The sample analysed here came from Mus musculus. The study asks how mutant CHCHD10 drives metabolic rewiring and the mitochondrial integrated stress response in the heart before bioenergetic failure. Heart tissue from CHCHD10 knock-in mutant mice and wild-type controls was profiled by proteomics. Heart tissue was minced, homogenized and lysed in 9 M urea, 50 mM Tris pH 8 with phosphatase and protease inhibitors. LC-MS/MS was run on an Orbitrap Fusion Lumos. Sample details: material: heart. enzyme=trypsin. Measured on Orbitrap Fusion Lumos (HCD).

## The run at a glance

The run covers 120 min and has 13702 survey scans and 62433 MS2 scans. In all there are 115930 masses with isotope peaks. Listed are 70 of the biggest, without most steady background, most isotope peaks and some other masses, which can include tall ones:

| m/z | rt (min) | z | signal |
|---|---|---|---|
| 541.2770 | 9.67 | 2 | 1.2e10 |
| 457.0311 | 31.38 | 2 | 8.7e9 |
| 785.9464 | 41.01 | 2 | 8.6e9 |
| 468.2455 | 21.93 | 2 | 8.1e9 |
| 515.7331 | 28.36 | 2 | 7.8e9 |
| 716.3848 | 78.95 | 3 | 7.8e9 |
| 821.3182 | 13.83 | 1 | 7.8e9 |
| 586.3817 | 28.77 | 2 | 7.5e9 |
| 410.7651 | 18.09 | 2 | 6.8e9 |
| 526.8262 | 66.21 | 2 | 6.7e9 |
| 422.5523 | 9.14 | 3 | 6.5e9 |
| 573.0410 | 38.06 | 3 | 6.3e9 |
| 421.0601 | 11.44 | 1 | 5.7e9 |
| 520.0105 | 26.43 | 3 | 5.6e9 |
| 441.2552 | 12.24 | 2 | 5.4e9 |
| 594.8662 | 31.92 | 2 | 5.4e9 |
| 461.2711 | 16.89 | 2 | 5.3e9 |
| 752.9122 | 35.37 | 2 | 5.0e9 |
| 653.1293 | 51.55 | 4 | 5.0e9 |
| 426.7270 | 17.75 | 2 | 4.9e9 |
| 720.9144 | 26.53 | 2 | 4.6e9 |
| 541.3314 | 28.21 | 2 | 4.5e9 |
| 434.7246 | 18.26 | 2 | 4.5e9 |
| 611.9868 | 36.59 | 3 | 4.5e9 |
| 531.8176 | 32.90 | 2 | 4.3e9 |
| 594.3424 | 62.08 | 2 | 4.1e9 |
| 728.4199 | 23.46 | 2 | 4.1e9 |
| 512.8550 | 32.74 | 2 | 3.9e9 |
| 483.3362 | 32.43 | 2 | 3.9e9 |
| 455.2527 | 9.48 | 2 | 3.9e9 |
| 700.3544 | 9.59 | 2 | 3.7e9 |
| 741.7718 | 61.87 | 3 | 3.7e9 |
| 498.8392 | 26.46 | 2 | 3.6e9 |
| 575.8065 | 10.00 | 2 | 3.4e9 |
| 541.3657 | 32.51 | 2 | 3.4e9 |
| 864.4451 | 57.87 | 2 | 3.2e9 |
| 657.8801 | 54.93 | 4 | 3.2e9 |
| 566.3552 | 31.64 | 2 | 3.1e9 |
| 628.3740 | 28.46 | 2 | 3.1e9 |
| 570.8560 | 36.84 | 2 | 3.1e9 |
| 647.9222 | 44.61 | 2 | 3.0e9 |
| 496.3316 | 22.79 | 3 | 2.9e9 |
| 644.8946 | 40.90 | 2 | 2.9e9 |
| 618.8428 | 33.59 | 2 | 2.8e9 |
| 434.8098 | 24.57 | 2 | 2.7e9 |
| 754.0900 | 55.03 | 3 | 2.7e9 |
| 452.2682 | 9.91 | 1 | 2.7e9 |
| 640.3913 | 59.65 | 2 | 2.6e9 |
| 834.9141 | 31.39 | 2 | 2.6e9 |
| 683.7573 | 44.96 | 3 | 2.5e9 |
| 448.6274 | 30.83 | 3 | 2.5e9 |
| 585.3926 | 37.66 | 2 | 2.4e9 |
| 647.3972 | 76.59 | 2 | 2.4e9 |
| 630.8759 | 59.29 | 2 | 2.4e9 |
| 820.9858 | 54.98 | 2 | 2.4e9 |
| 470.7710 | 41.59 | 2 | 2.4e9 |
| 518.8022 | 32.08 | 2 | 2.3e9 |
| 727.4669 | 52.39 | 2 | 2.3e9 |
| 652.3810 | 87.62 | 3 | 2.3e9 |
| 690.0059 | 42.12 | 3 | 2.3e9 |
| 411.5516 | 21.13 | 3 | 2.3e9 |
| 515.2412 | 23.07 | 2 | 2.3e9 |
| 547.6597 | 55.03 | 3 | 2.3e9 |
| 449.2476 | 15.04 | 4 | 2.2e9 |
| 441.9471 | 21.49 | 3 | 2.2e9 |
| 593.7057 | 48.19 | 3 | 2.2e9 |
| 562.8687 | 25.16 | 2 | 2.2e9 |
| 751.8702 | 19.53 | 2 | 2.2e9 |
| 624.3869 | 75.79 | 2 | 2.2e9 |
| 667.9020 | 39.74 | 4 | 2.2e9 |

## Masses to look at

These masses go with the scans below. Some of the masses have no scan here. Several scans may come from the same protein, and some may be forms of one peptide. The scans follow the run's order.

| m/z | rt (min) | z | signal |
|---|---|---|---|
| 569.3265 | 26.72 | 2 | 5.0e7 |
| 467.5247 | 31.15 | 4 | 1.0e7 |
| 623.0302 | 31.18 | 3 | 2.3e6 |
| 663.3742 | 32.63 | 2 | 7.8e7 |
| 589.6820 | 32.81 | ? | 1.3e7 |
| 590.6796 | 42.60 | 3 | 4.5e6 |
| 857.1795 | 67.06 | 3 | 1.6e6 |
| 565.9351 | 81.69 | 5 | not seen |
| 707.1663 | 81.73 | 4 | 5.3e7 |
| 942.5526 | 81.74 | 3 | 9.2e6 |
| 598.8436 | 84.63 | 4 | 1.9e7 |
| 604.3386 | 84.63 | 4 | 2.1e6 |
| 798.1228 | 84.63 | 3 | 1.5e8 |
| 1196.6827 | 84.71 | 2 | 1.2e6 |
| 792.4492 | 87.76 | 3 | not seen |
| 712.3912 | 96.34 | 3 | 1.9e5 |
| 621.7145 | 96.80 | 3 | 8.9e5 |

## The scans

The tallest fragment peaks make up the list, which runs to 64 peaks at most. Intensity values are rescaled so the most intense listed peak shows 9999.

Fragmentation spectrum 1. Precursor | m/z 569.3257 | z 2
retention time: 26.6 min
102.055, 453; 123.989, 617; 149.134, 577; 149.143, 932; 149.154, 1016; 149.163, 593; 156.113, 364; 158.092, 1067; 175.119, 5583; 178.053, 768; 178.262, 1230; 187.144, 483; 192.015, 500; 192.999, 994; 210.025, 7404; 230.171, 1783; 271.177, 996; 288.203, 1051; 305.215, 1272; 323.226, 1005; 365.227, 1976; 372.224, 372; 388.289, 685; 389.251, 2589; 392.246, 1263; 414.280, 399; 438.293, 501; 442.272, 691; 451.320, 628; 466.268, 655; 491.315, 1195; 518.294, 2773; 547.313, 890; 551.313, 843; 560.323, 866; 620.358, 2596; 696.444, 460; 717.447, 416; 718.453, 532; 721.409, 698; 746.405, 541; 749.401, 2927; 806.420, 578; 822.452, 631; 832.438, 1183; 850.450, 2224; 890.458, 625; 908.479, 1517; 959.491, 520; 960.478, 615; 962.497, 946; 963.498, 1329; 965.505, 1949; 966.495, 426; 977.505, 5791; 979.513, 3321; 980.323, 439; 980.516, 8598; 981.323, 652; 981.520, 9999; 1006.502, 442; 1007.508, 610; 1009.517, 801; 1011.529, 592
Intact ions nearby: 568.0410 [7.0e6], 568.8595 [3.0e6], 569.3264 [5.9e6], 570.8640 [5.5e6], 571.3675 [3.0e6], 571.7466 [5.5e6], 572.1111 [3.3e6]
ID: [TMTpro]-SVEETLR 0.99
From: Thioredoxin-dependent peroxide reductase, mitochondrial (Prdx3, P20108)
Matched peaks: 175.119 is y1 | 288.203 is y2 | 389.251 is y3 | 518.294 is y4 | 746.405 is y6 | 392.246 is b1 | 491.315 is b2 | 620.358 is b3 | 749.401 is b4 | 850.450 is b5 | 158.092 is y1-NH3 | 271.177 is y2-NH3 | 372.224 is y3-NH3 | 832.438 is b5-H2O | 721.409 is a4 | 822.452 is a5 | 560.323 is p-H2O²⁺ | 102.055 is Imm-E | 305.215 is intact tag

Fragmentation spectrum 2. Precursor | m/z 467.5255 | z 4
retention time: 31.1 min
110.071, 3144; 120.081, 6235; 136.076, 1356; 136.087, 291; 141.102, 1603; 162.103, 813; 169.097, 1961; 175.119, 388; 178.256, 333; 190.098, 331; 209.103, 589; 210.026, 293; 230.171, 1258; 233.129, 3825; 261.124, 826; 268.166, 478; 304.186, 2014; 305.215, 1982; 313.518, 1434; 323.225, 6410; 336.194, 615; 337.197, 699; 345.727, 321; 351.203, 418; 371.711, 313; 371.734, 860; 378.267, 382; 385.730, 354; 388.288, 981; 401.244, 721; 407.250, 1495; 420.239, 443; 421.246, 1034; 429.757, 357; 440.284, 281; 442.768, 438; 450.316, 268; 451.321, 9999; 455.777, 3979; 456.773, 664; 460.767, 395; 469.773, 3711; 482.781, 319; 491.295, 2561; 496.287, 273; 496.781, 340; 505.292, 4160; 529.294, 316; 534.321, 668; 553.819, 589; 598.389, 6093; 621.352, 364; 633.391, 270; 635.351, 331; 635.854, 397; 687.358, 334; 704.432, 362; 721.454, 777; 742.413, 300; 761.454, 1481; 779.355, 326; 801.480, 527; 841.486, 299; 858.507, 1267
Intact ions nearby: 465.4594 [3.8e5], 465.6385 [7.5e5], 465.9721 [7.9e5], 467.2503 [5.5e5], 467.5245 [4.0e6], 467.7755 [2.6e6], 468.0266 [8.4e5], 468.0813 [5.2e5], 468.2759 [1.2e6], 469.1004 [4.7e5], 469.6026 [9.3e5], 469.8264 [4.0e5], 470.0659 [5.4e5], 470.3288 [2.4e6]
ID: [TMTpro]-PAVTQHAPYFK[TMTpro] 0.99
From: Thioredoxin-dependent peroxide reductase, mitochondrial (Prdx3, P20108)
Matched peaks: 451.321 is y1 | 598.389 is y2 | 761.454 is y3 | 858.507 is y4 | 429.757 is y4²⁺ | 801.480 is b5 | 469.773 is b6²⁺ | 505.292 is b7²⁺ | 553.819 is b8²⁺ | 635.351 is b9²⁺ | 841.486 is y4-NH3 | 421.246 is y4-NH3²⁺ | 460.767 is b6-H2O²⁺ | 496.287 is b7-H2O²⁺ | 496.781 is b7-NH3²⁺ | 141.102 is internal AP-CO | 169.097 is internal AP | 209.103 is internal HA | 233.129 is internal PY-CO | 261.124 is internal PY | 110.071 is Imm-H | 120.081 is Imm-F | 136.076 is Imm-Y | 305.215 is intact tag | 635.854 is b9²⁺ 13C

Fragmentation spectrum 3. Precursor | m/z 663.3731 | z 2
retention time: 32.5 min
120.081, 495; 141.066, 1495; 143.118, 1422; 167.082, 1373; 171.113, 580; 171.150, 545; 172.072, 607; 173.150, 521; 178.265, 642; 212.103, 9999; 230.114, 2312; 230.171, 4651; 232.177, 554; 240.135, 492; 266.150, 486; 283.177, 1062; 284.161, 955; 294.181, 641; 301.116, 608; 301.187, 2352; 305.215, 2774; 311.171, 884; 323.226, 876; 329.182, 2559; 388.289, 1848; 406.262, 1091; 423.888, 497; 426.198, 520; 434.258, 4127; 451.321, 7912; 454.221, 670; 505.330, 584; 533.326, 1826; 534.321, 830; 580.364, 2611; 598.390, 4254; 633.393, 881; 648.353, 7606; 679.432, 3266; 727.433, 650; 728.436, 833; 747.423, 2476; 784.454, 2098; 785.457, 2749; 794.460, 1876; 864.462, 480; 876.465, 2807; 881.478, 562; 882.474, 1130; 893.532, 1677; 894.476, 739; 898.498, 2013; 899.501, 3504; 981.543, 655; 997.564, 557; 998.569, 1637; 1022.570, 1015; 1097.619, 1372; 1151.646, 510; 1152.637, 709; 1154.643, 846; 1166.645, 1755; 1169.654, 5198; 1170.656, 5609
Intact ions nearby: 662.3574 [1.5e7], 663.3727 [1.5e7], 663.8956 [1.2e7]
ID: GTAVVNGEFK[TMTpro] 0.99
From: Thioredoxin-dependent peroxide reductase, mitochondrial (Prdx3, P20108)
Matched peaks: 451.321 is y1 | 598.390 is y2 | 727.433 is y3 | 784.454 is y4 | 898.498 is y5 | 997.564 is y6 | 230.114 is b3 | 329.182 is b4 | 881.478 is y5-NH3 | 141.066 is b2-H2O | 212.103 is b3-H2O | 311.171 is b4-H2O | 301.187 is a4 | 301.116 is internal NGE | 120.081 is Imm-F | 305.215 is intact tag

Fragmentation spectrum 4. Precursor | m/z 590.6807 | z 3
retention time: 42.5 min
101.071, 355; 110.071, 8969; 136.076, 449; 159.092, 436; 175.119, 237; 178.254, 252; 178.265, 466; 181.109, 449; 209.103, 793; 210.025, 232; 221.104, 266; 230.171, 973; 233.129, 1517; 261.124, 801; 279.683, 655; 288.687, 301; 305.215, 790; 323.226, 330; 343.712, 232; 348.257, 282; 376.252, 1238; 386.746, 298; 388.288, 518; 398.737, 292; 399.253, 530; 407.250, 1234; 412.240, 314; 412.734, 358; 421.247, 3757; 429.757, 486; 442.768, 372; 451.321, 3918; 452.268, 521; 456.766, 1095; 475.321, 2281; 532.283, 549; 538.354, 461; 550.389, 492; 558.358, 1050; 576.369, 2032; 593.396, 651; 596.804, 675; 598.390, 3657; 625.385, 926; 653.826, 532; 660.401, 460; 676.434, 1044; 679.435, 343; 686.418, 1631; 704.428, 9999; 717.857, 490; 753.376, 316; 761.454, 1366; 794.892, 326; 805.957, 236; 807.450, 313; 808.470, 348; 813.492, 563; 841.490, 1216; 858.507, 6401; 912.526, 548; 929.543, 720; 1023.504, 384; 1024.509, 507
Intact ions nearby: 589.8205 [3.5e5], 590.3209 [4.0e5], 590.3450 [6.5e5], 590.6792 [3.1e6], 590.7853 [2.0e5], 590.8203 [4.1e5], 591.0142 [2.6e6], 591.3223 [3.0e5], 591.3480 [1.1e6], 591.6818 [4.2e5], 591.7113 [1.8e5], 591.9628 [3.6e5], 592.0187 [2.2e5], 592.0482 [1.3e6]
Compared with scan 2, this peptide measures about 97.05 Da lighter. Shared peaks include that scan's y1, y2, y3, y4 and y4²⁺. Shifted by that mass, divided by the ion's charge: that scan's b5 to 704.428 (b4 here), b6²⁺ to 421.247 (b5²⁺ here), b7²⁺ to 456.766 (b6²⁺ here).
ID: [TMTpro]-AVTQHAPYFK[TMTpro] 0.99
From: Thioredoxin-dependent peroxide reductase, mitochondrial (Prdx3, P20108)
Matched peaks: 451.321 is y1 | 598.390 is y2 | 761.454 is y3 | 858.507 is y4 | 429.757 is y4²⁺ | 929.543 is y5 | 376.252 is b1 | 475.321 is b2 | 576.369 is b3 | 704.428 is b4 | 841.490 is b5 | 421.247 is b5²⁺ | 912.526 is b6 | 456.766 is b6²⁺ | 558.358 is b3-H2O | 686.418 is b4-H2O | 412.240 is b5-H2O²⁺ | 412.734 is b5-NH3²⁺ | 348.257 is a1 | 676.434 is a4 | 813.492 is a5 | 181.109 is internal HA-CO | 209.103 is internal HA | 233.129 is internal PY-CO | 261.124 is internal PY | 101.071 is Imm-Q | 110.071 is Imm-H | 136.076 is Imm-Y | 305.215 is intact tag

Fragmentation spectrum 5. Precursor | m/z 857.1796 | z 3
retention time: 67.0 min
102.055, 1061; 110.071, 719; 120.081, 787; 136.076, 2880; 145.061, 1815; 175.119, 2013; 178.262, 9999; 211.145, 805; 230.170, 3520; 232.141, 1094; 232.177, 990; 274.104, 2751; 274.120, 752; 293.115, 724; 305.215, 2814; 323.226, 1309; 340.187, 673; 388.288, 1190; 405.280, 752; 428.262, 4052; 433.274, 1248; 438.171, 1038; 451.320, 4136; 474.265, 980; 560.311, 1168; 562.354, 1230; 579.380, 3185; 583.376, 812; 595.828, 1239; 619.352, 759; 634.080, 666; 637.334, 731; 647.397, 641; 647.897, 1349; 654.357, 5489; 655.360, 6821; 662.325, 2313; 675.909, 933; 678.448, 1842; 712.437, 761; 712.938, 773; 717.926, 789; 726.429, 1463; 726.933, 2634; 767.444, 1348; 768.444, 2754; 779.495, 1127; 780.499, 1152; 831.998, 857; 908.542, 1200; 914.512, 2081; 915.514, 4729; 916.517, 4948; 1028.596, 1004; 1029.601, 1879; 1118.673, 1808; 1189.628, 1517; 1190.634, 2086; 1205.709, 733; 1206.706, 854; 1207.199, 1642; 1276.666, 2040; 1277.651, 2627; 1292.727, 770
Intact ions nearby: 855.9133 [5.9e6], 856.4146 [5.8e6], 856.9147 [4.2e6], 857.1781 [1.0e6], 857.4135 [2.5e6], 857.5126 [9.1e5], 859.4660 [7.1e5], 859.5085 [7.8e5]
ID: [TMTpro]-QWK[TMTpro]IEGTPLETVQK[TMTpro] 0.99
From: NADH dehydrogenase [ubiquinone] 1 beta subcomplex subunit 3 (Ndufb3, Q9CQZ6)
Matched peaks: 451.320 is y1 | 579.380 is y2 | 678.448 is y3 | 779.495 is y4 | 908.542 is y5 | 1118.673 is y7 | 433.274 is b1 | 619.352 is b2 | 647.397 is b5²⁺ | 675.909 is b6²⁺ | 726.429 is b7²⁺ | 562.354 is y2-NH3 | 405.280 is a1 | 102.055 is Imm-E | 305.215 is intact tag

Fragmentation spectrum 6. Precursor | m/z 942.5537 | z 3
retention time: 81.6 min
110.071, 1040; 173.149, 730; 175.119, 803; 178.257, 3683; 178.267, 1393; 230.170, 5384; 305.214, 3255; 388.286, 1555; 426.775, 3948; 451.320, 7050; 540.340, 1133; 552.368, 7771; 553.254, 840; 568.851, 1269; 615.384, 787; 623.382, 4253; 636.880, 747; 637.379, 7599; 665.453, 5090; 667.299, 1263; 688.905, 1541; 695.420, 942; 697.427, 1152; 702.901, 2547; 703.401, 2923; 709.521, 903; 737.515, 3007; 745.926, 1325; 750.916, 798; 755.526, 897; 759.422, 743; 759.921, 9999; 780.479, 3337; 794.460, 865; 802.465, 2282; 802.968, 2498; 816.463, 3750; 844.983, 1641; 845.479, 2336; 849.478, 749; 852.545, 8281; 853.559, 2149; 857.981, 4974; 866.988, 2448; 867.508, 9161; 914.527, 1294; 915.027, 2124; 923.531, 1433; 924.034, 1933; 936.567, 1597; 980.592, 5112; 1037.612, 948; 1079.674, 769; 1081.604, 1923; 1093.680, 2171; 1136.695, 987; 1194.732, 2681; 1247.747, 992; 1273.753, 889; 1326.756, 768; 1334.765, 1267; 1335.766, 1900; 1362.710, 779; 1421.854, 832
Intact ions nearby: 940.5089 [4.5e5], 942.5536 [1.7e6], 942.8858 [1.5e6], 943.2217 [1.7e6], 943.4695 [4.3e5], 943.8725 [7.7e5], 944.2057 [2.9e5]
ID: [TMTpro]-K[TMTpro]N[Deamidated]GGLGHMNITLLSDITK[TMTpro] 0.99
From: Thioredoxin-dependent peroxide reductase, mitochondrial (Prdx3, P20108)
Matched peaks: 451.320 is y1 | 552.368 is y2 | 665.453 is y3 | 780.479 is y4 | 867.508 is y5 | 980.592 is y6 | 1093.680 is y7 | 1194.732 is y8 | 1421.854 is y10 | 845.479 is y12²⁺ | 737.515 is b1 | 852.545 is b2 | 426.775 is b2²⁺ | 1079.674 is b5 | 540.340 is b5²⁺ | 1136.695 is b6 | 568.851 is b6²⁺ | 1273.753 is b7 | 637.379 is b7²⁺ | 702.901 is b8²⁺ | 759.921 is b9²⁺ | 816.463 is b10²⁺ | 866.988 is b11²⁺ | 923.531 is b12²⁺ | 750.916 is b9-H2O²⁺ | 857.981 is b11-H2O²⁺ | 914.527 is b12-H2O²⁺ | 709.521 is a1 | 110.071 is Imm-H | 305.214 is intact tag | 703.401 is b8²⁺ 13C | 915.027 is b12-H2O²⁺ 13C | 924.034 is b12²⁺ 13C

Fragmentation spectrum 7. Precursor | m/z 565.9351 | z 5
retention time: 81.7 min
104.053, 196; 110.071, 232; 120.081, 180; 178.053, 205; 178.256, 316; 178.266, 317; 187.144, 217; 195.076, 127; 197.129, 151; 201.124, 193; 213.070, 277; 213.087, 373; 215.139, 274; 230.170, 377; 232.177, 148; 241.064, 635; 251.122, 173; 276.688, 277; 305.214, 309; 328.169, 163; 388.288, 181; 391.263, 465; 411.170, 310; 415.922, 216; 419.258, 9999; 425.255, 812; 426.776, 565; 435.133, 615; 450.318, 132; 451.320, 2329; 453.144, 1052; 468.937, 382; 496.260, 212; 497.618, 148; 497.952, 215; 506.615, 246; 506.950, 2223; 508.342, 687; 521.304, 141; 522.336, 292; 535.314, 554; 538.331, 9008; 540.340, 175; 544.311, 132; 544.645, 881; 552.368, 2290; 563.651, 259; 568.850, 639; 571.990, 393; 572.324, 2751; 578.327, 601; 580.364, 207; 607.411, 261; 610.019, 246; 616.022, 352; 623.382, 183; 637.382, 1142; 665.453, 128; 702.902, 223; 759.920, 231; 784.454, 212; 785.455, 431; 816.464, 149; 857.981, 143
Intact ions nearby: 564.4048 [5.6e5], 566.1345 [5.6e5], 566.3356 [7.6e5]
The same neutral mass as scan 6, at another charge and at about the same time. The peaks in common include scan 6's b6²⁺, b7²⁺, b8²⁺, b9²⁺, b10²⁺, y1, y2 and y3.
ID: [TMTpro]-K[TMTpro]N[Deamidated]GGLGHMNITLLSDITK[TMTpro] 0.98
From: Thioredoxin-dependent peroxide reductase, mitochondrial (Prdx3, P20108)
Matched peaks: 451.320 is y1 | 552.368 is y2 | 276.688 is y2²⁺ | 665.453 is y3 | 426.776 is b2²⁺ | 540.340 is b5²⁺ | 568.850 is b6²⁺ | 637.382 is b7²⁺ | 425.255 is b7³⁺ | 702.902 is b8²⁺ | 468.937 is b8³⁺ | 759.920 is b9²⁺ | 506.950 is b9³⁺ | 816.464 is b10²⁺ | 544.645 is b10³⁺ | 578.327 is b11³⁺ | 616.022 is b12³⁺ | 857.981 is b11-H2O²⁺ | 187.144 is internal IT-CO | 197.129 is internal IT-H2O | 201.124 is internal LS | 215.139 is internal IT | 104.053 is Imm-M | 110.071 is Imm-H | 305.214 is intact tag

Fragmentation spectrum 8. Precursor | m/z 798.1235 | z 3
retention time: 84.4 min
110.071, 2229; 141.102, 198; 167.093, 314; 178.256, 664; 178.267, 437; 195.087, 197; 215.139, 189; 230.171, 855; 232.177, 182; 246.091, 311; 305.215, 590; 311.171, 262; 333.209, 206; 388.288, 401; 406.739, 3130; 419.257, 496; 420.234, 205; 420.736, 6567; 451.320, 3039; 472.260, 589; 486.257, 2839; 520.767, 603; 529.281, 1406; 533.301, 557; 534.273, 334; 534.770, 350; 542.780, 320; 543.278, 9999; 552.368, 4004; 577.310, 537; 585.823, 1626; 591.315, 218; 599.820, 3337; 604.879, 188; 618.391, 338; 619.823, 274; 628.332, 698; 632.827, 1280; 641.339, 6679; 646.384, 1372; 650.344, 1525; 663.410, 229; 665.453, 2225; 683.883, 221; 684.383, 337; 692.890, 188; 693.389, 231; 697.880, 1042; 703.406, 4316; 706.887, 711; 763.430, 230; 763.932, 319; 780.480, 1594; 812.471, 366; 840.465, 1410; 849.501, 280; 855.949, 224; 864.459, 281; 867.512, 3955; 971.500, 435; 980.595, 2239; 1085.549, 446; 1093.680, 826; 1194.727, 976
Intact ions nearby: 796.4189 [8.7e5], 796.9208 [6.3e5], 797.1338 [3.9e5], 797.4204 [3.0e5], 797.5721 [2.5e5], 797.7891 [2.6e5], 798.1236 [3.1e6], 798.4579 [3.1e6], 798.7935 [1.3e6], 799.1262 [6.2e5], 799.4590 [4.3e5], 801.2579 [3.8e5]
Against scan 7, this peptide measures about 433.29 Da lighter. Recurring here: that scan's y1, y2 and y3. Shifted by that mass, divided by the ion's charge: scan 7's b7²⁺ to 420.736 (b6²⁺ here), b8²⁺ to 486.257 (b7²⁺ here), b9²⁺ to 543.278 (b8²⁺ here), b10²⁺ to 599.820 (b9²⁺ here).
ID: [TMTpro]-NGGLGHMNITLLSDITK[TMTpro] 0.99
From: Thioredoxin-dependent peroxide reductase, mitochondrial (Prdx3, P20108)
Matched peaks: 451.320 is y1 | 552.368 is y2 | 665.453 is y3 | 780.480 is y4 | 867.512 is y5 | 980.595 is y6 | 1093.680 is y7 | 1194.727 is y8 | 419.257 is b1 | 533.301 is b3 | 646.384 is b4 | 703.406 is b5 | 840.465 is b6 | 420.736 is b6²⁺ | 971.500 is b7 | 486.257 is b7²⁺ | 1085.549 is b8 | 543.278 is b8²⁺ | 599.820 is b9²⁺ | 650.344 is b10²⁺ | 706.887 is b11²⁺ | 763.430 is b12²⁺ | 864.459 is b14²⁺ | 849.501 is y5-H2O | 534.273 is b8-H2O²⁺ | 534.770 is b8-NH3²⁺ | 641.339 is b10-H2O²⁺ | 697.880 is b11-H2O²⁺ | 855.949 is b14-NH3²⁺ | 618.391 is a4 | 812.471 is a6 | 167.093 is internal GH-CO | 195.087 is internal GH | 215.139 is internal IT | 246.091 is internal MN | 110.071 is Imm-H | 305.215 is intact tag | 763.932 is b12²⁺ 13C

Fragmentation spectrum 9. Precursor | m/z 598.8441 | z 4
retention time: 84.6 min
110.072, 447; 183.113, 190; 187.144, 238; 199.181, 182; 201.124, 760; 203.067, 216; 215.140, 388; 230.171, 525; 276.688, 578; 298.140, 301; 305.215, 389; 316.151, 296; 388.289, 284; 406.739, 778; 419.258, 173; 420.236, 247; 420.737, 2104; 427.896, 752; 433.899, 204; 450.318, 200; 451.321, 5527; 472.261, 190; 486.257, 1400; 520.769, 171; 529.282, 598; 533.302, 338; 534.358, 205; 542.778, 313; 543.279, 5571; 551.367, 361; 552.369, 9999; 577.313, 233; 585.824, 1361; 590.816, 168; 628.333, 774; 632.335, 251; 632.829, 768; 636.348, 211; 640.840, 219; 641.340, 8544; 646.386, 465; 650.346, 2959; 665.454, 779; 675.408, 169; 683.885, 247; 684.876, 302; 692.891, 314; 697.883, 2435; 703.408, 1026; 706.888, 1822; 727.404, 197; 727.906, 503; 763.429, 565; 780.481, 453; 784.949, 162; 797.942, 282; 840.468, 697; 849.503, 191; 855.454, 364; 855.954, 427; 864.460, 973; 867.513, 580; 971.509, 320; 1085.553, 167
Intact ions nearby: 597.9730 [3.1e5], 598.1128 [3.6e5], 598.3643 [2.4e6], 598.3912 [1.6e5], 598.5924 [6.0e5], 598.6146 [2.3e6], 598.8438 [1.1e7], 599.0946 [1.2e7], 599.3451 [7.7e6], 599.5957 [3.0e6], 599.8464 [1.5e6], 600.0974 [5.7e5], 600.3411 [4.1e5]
Same neutral mass as scan 8, in a different charge state and at about the same time. Recurring here: that scan's b11²⁺, b12²⁺, b14²⁺, y1, y2, y3, y4 and y5.
ID: [TMTpro]-NGGLGHMNITLLSDITK[TMTpro] 0.99
From: Thioredoxin-dependent peroxide reductase, mitochondrial (Prdx3, P20108)
Matched peaks: 451.321 is y1 | 552.369 is y2 | 276.688 is y2²⁺ | 665.454 is y3 | 780.481 is y4 | 867.513 is y5 | 419.258 is b1 | 533.302 is b3 | 646.386 is b4 | 703.408 is b5 | 840.468 is b6 | 420.737 is b6²⁺ | 971.509 is b7 | 486.257 is b7²⁺ | 1085.553 is b8 | 543.279 is b8²⁺ | 650.346 is b10²⁺ | 706.888 is b11²⁺ | 763.429 is b12²⁺ | 864.460 is b14²⁺ | 534.358 is y2-H2O | 849.503 is y5-H2O | 590.816 is b9-H2O²⁺ | 641.340 is b10-H2O²⁺ | 697.883 is b11-H2O²⁺ | 797.942 is b13-H2O²⁺ | 855.454 is b14-H2O²⁺ | 855.954 is b14-NH3²⁺ | 183.113 is internal LS-H2O | 187.144 is internal IT-CO | 201.124 is internal LS | 203.067 is internal SD | 215.140 is internal IT | 298.140 is internal LSD-H2O | 316.151 is internal LSD | 110.072 is Imm-H | 305.215 is intact tag

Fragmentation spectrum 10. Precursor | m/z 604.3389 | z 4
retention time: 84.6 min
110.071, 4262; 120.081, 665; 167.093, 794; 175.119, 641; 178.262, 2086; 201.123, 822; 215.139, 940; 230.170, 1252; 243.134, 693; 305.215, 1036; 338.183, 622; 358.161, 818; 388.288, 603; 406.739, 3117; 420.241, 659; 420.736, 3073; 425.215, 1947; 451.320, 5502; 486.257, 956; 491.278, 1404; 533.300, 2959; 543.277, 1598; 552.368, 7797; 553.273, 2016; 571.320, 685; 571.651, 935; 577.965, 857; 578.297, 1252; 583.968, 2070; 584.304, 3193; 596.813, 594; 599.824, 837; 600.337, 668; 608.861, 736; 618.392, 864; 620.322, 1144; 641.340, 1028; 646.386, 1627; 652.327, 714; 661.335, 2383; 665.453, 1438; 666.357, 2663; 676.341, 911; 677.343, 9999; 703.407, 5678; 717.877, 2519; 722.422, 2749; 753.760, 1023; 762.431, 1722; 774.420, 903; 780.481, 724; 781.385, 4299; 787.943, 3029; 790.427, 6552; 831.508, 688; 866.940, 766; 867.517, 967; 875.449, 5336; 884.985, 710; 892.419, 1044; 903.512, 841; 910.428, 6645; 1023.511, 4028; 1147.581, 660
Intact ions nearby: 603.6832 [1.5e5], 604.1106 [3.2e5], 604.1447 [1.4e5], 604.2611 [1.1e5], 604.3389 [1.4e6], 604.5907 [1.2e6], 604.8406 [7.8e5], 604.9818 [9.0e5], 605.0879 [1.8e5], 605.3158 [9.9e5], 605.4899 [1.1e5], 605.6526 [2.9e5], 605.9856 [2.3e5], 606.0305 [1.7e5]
ID: no reliable match

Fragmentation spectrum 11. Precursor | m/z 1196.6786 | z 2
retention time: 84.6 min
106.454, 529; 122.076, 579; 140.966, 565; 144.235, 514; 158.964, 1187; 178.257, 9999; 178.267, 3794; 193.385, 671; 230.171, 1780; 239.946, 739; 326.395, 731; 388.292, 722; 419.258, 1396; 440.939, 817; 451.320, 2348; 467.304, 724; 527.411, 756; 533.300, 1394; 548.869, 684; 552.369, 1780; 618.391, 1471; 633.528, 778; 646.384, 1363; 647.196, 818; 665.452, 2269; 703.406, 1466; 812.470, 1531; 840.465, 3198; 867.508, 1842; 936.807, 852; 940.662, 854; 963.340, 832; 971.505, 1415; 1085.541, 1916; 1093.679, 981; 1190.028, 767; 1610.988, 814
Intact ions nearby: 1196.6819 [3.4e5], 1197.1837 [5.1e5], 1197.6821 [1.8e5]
The same neutral mass as scan 9, at another charge and at about the same time. Shared peaks include scan 9's b5, b6, b7, b8, y1, y2, y3 and y5.
ID: [TMTpro]-NGGLGHMNITLLSDITK[TMTpro] 0.99
From: Thioredoxin-dependent peroxide reductase, mitochondrial (Prdx3, P20108)
Matched peaks: 451.320 is y1 | 552.369 is y2 | 665.452 is y3 | 867.508 is y5 | 1093.679 is y7 | 419.258 is b1 | 533.300 is b3 | 646.384 is b4 | 703.406 is b5 | 840.465 is b6 | 971.505 is b7 | 1085.541 is b8 | 618.391 is a4 | 812.470 is a6

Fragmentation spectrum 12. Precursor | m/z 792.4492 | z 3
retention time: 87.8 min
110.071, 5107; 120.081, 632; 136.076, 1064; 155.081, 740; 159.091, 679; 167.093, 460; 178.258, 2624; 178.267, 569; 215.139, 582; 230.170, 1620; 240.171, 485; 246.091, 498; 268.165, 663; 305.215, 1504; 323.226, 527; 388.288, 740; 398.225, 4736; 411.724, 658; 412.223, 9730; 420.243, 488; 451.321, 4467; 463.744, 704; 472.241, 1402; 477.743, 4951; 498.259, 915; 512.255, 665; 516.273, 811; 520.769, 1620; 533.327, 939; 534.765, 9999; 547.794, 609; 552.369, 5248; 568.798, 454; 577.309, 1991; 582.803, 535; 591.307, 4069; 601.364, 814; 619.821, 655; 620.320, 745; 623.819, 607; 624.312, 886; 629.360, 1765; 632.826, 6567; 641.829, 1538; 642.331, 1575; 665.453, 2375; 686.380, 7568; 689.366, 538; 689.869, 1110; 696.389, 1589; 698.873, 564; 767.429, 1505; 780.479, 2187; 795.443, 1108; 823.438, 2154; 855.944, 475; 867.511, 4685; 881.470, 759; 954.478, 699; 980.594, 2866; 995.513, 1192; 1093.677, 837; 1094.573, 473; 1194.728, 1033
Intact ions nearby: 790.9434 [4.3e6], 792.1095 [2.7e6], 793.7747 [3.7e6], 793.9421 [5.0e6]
Relative to scan 11, this peptide measures about 17.02 Da lighter. Shared peaks include that scan's y1, y2, y3, y5 and y7. Moved by the same mass: that scan's b3 to 516.273, b4 to 629.360, b5 to 686.380, b6 to 823.438, b7 to 954.478.
ID: [TMTpro]-N[Ammonia-loss]GGLGHMNITLLSDITK[TMTpro] 0.70; else other 0.30
From: Thioredoxin-dependent peroxide reductase, mitochondrial (Prdx3, P20108), if the peptide is right
Matched peaks: 451.321 is y1 | 552.369 is y2 | 665.453 is y3 | 780.479 is y4 | 867.511 is y5 | 980.594 is y6 | 1093.677 is y7 | 1194.728 is y8 | 516.273 is b3 | 629.360 is b4 | 686.380 is b5 | 823.438 is b6 | 412.223 is b6²⁺ | 954.478 is b7 | 477.743 is b7²⁺ | 534.765 is b8²⁺ | 591.307 is b9²⁺ | 641.829 is b10²⁺ | 855.944 is b14²⁺ | 498.259 is b3-H2O | 632.826 is b10-H2O²⁺ | 689.366 is b11-H2O²⁺ | 601.364 is a4 | 795.443 is a6 | 215.139 is internal IT | 246.091 is internal MN | 110.071 is Imm-H | 305.215 is intact tag | 642.331 is b10²⁺ 13C

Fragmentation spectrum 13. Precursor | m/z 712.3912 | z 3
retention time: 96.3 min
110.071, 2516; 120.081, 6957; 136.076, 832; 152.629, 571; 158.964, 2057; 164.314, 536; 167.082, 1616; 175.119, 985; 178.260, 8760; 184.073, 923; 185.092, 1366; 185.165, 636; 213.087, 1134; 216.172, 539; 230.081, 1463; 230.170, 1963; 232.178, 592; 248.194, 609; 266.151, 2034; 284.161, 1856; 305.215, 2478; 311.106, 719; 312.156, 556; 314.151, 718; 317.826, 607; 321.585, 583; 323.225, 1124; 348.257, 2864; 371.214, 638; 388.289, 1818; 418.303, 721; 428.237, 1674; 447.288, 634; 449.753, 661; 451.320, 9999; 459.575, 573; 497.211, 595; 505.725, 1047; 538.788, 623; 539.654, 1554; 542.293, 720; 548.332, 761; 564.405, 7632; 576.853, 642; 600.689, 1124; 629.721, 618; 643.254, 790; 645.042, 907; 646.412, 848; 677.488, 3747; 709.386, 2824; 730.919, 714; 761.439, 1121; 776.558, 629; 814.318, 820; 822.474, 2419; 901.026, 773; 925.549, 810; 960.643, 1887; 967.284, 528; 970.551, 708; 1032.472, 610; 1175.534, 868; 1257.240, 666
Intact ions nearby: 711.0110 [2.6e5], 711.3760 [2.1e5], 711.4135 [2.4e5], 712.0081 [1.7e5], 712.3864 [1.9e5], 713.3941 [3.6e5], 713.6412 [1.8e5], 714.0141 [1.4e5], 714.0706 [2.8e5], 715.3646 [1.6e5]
ID: YM[Oxidation]GGFAGNITFPSVILK[TMTpro] 0.99
From: NADH dehydrogenase [ubiquinone] 1 beta subcomplex subunit 3 (Ndufb3, Q9CQZ6)
Matched peaks: 451.320 is y1 | 564.405 is y2 | 677.488 is y3 | 776.558 is y4 | 960.643 is y6 | 311.106 is b2 | 643.254 is b6 | 814.318 is b8 | 266.151 is internal PSV-H2O | 284.161 is internal PSV | 120.081 is Imm-F | 136.076 is Imm-Y | 305.215 is intact tag

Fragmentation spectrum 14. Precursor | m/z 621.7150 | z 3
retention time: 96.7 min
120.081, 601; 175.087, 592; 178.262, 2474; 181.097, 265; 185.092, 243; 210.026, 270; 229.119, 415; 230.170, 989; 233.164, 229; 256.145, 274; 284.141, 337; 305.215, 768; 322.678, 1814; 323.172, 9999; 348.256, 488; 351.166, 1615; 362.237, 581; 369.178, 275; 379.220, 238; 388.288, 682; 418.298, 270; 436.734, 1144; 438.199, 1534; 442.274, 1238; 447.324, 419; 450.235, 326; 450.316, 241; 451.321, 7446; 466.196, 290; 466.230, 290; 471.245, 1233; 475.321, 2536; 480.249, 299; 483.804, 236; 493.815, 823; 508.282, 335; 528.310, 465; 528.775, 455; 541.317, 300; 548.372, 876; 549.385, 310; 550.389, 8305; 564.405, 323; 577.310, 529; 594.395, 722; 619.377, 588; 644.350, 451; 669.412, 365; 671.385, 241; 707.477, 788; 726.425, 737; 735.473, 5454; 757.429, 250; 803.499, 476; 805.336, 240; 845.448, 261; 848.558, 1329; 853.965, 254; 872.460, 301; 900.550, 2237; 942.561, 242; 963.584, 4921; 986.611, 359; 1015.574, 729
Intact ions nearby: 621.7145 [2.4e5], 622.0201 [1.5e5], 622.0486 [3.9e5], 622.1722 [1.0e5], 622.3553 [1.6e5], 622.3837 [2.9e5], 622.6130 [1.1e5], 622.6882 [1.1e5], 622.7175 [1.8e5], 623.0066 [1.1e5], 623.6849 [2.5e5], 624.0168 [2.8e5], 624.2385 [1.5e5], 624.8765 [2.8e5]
ID: [TMTpro]-GLFIIDPN[Ammonia-loss]GVVK[TMTpro] 0.70; else other 0.30
From: Thioredoxin-dependent peroxide reductase, mitochondrial (Prdx3, P20108), if the peptide is right
Matched peaks: 451.321 is y1 | 550.389 is y2 | 803.499 is y5 | 900.550 is y6 | 1015.574 is y7 | 362.237 is b1 | 475.321 is b2 | 735.473 is b4 | 848.558 is b5 | 963.584 is b6 | 447.324 is a2 | 594.395 is a3 | 707.477 is a4 | 229.119 is internal ID | 351.166 is internal PN[Ammonia-loss]GV | 450.235 is internal PN[Ammonia-loss]GVV | 120.081 is Imm-F | 305.215 is intact tag

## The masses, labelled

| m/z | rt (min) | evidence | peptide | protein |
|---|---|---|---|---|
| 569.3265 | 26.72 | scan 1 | [TMTpro]-SVEETLR | Prdx3 |
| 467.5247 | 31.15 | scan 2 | [TMTpro]-PAVTQHAPYFK[TMTpro] | Prdx3 |
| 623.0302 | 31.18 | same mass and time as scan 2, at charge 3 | [TMTpro]-PAVTQHAPYFK[TMTpro] | Prdx3 |
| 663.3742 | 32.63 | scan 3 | GTAVVNGEFK[TMTpro] | Prdx3 |
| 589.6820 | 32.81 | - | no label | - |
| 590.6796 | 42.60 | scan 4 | [TMTpro]-AVTQHAPYFK[TMTpro] | Prdx3 |
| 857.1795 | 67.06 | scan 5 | [TMTpro]-QWK[TMTpro]IEGTPLETVQK[TMTpro] | Ndufb3 |
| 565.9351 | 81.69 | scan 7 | [TMTpro]-K[TMTpro]N[Deamidated]GGLGHMNITLLSDITK[TMTpro] | Prdx3 |
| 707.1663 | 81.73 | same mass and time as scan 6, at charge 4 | [TMTpro]-K[TMTpro]N[Deamidated]GGLGHMNITLLSDITK[TMTpro] | Prdx3 |
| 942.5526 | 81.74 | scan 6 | [TMTpro]-K[TMTpro]N[Deamidated]GGLGHMNITLLSDITK[TMTpro] | Prdx3 |
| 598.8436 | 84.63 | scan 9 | [TMTpro]-NGGLGHMNITLLSDITK[TMTpro] | Prdx3 |
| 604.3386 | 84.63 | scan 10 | no label | - |
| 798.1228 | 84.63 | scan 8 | [TMTpro]-NGGLGHMNITLLSDITK[TMTpro] | Prdx3 |
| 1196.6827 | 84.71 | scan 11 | [TMTpro]-NGGLGHMNITLLSDITK[TMTpro] | Prdx3 |
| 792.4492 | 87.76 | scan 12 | [TMTpro]-N[Ammonia-loss]GGLGHMNITLLSDITK[TMTpro] (uncertain) | Prdx3, if the peptide is right |
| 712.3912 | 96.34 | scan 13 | YM[Oxidation]GGFAGNITFPSVILK[TMTpro] | Ndufb3 |
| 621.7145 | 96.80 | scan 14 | [TMTpro]-GLFIIDPN[Ammonia-loss]GVVK[TMTpro] (uncertain) | Prdx3, if the peptide is right |

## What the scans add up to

- Scans 1, 2, 3, 4, 6, 7, 8, 9 and 11: 6 peptides of Thioredoxin-dependent peroxide reductase, mitochondrial (Prdx3, P20108). These scans cover residues 64-84, 150-167 and 209-215 of its 257 residues. Scans 12 and 14 may belong here too.
- Scans 5 and 13: 2 peptides of NADH dehydrogenase [ubiquinone] 1 beta subcomplex subunit 3 (Ndufb3, Q9CQZ6). These scans cover residues 27-40 and 59-75 of its 104 residues.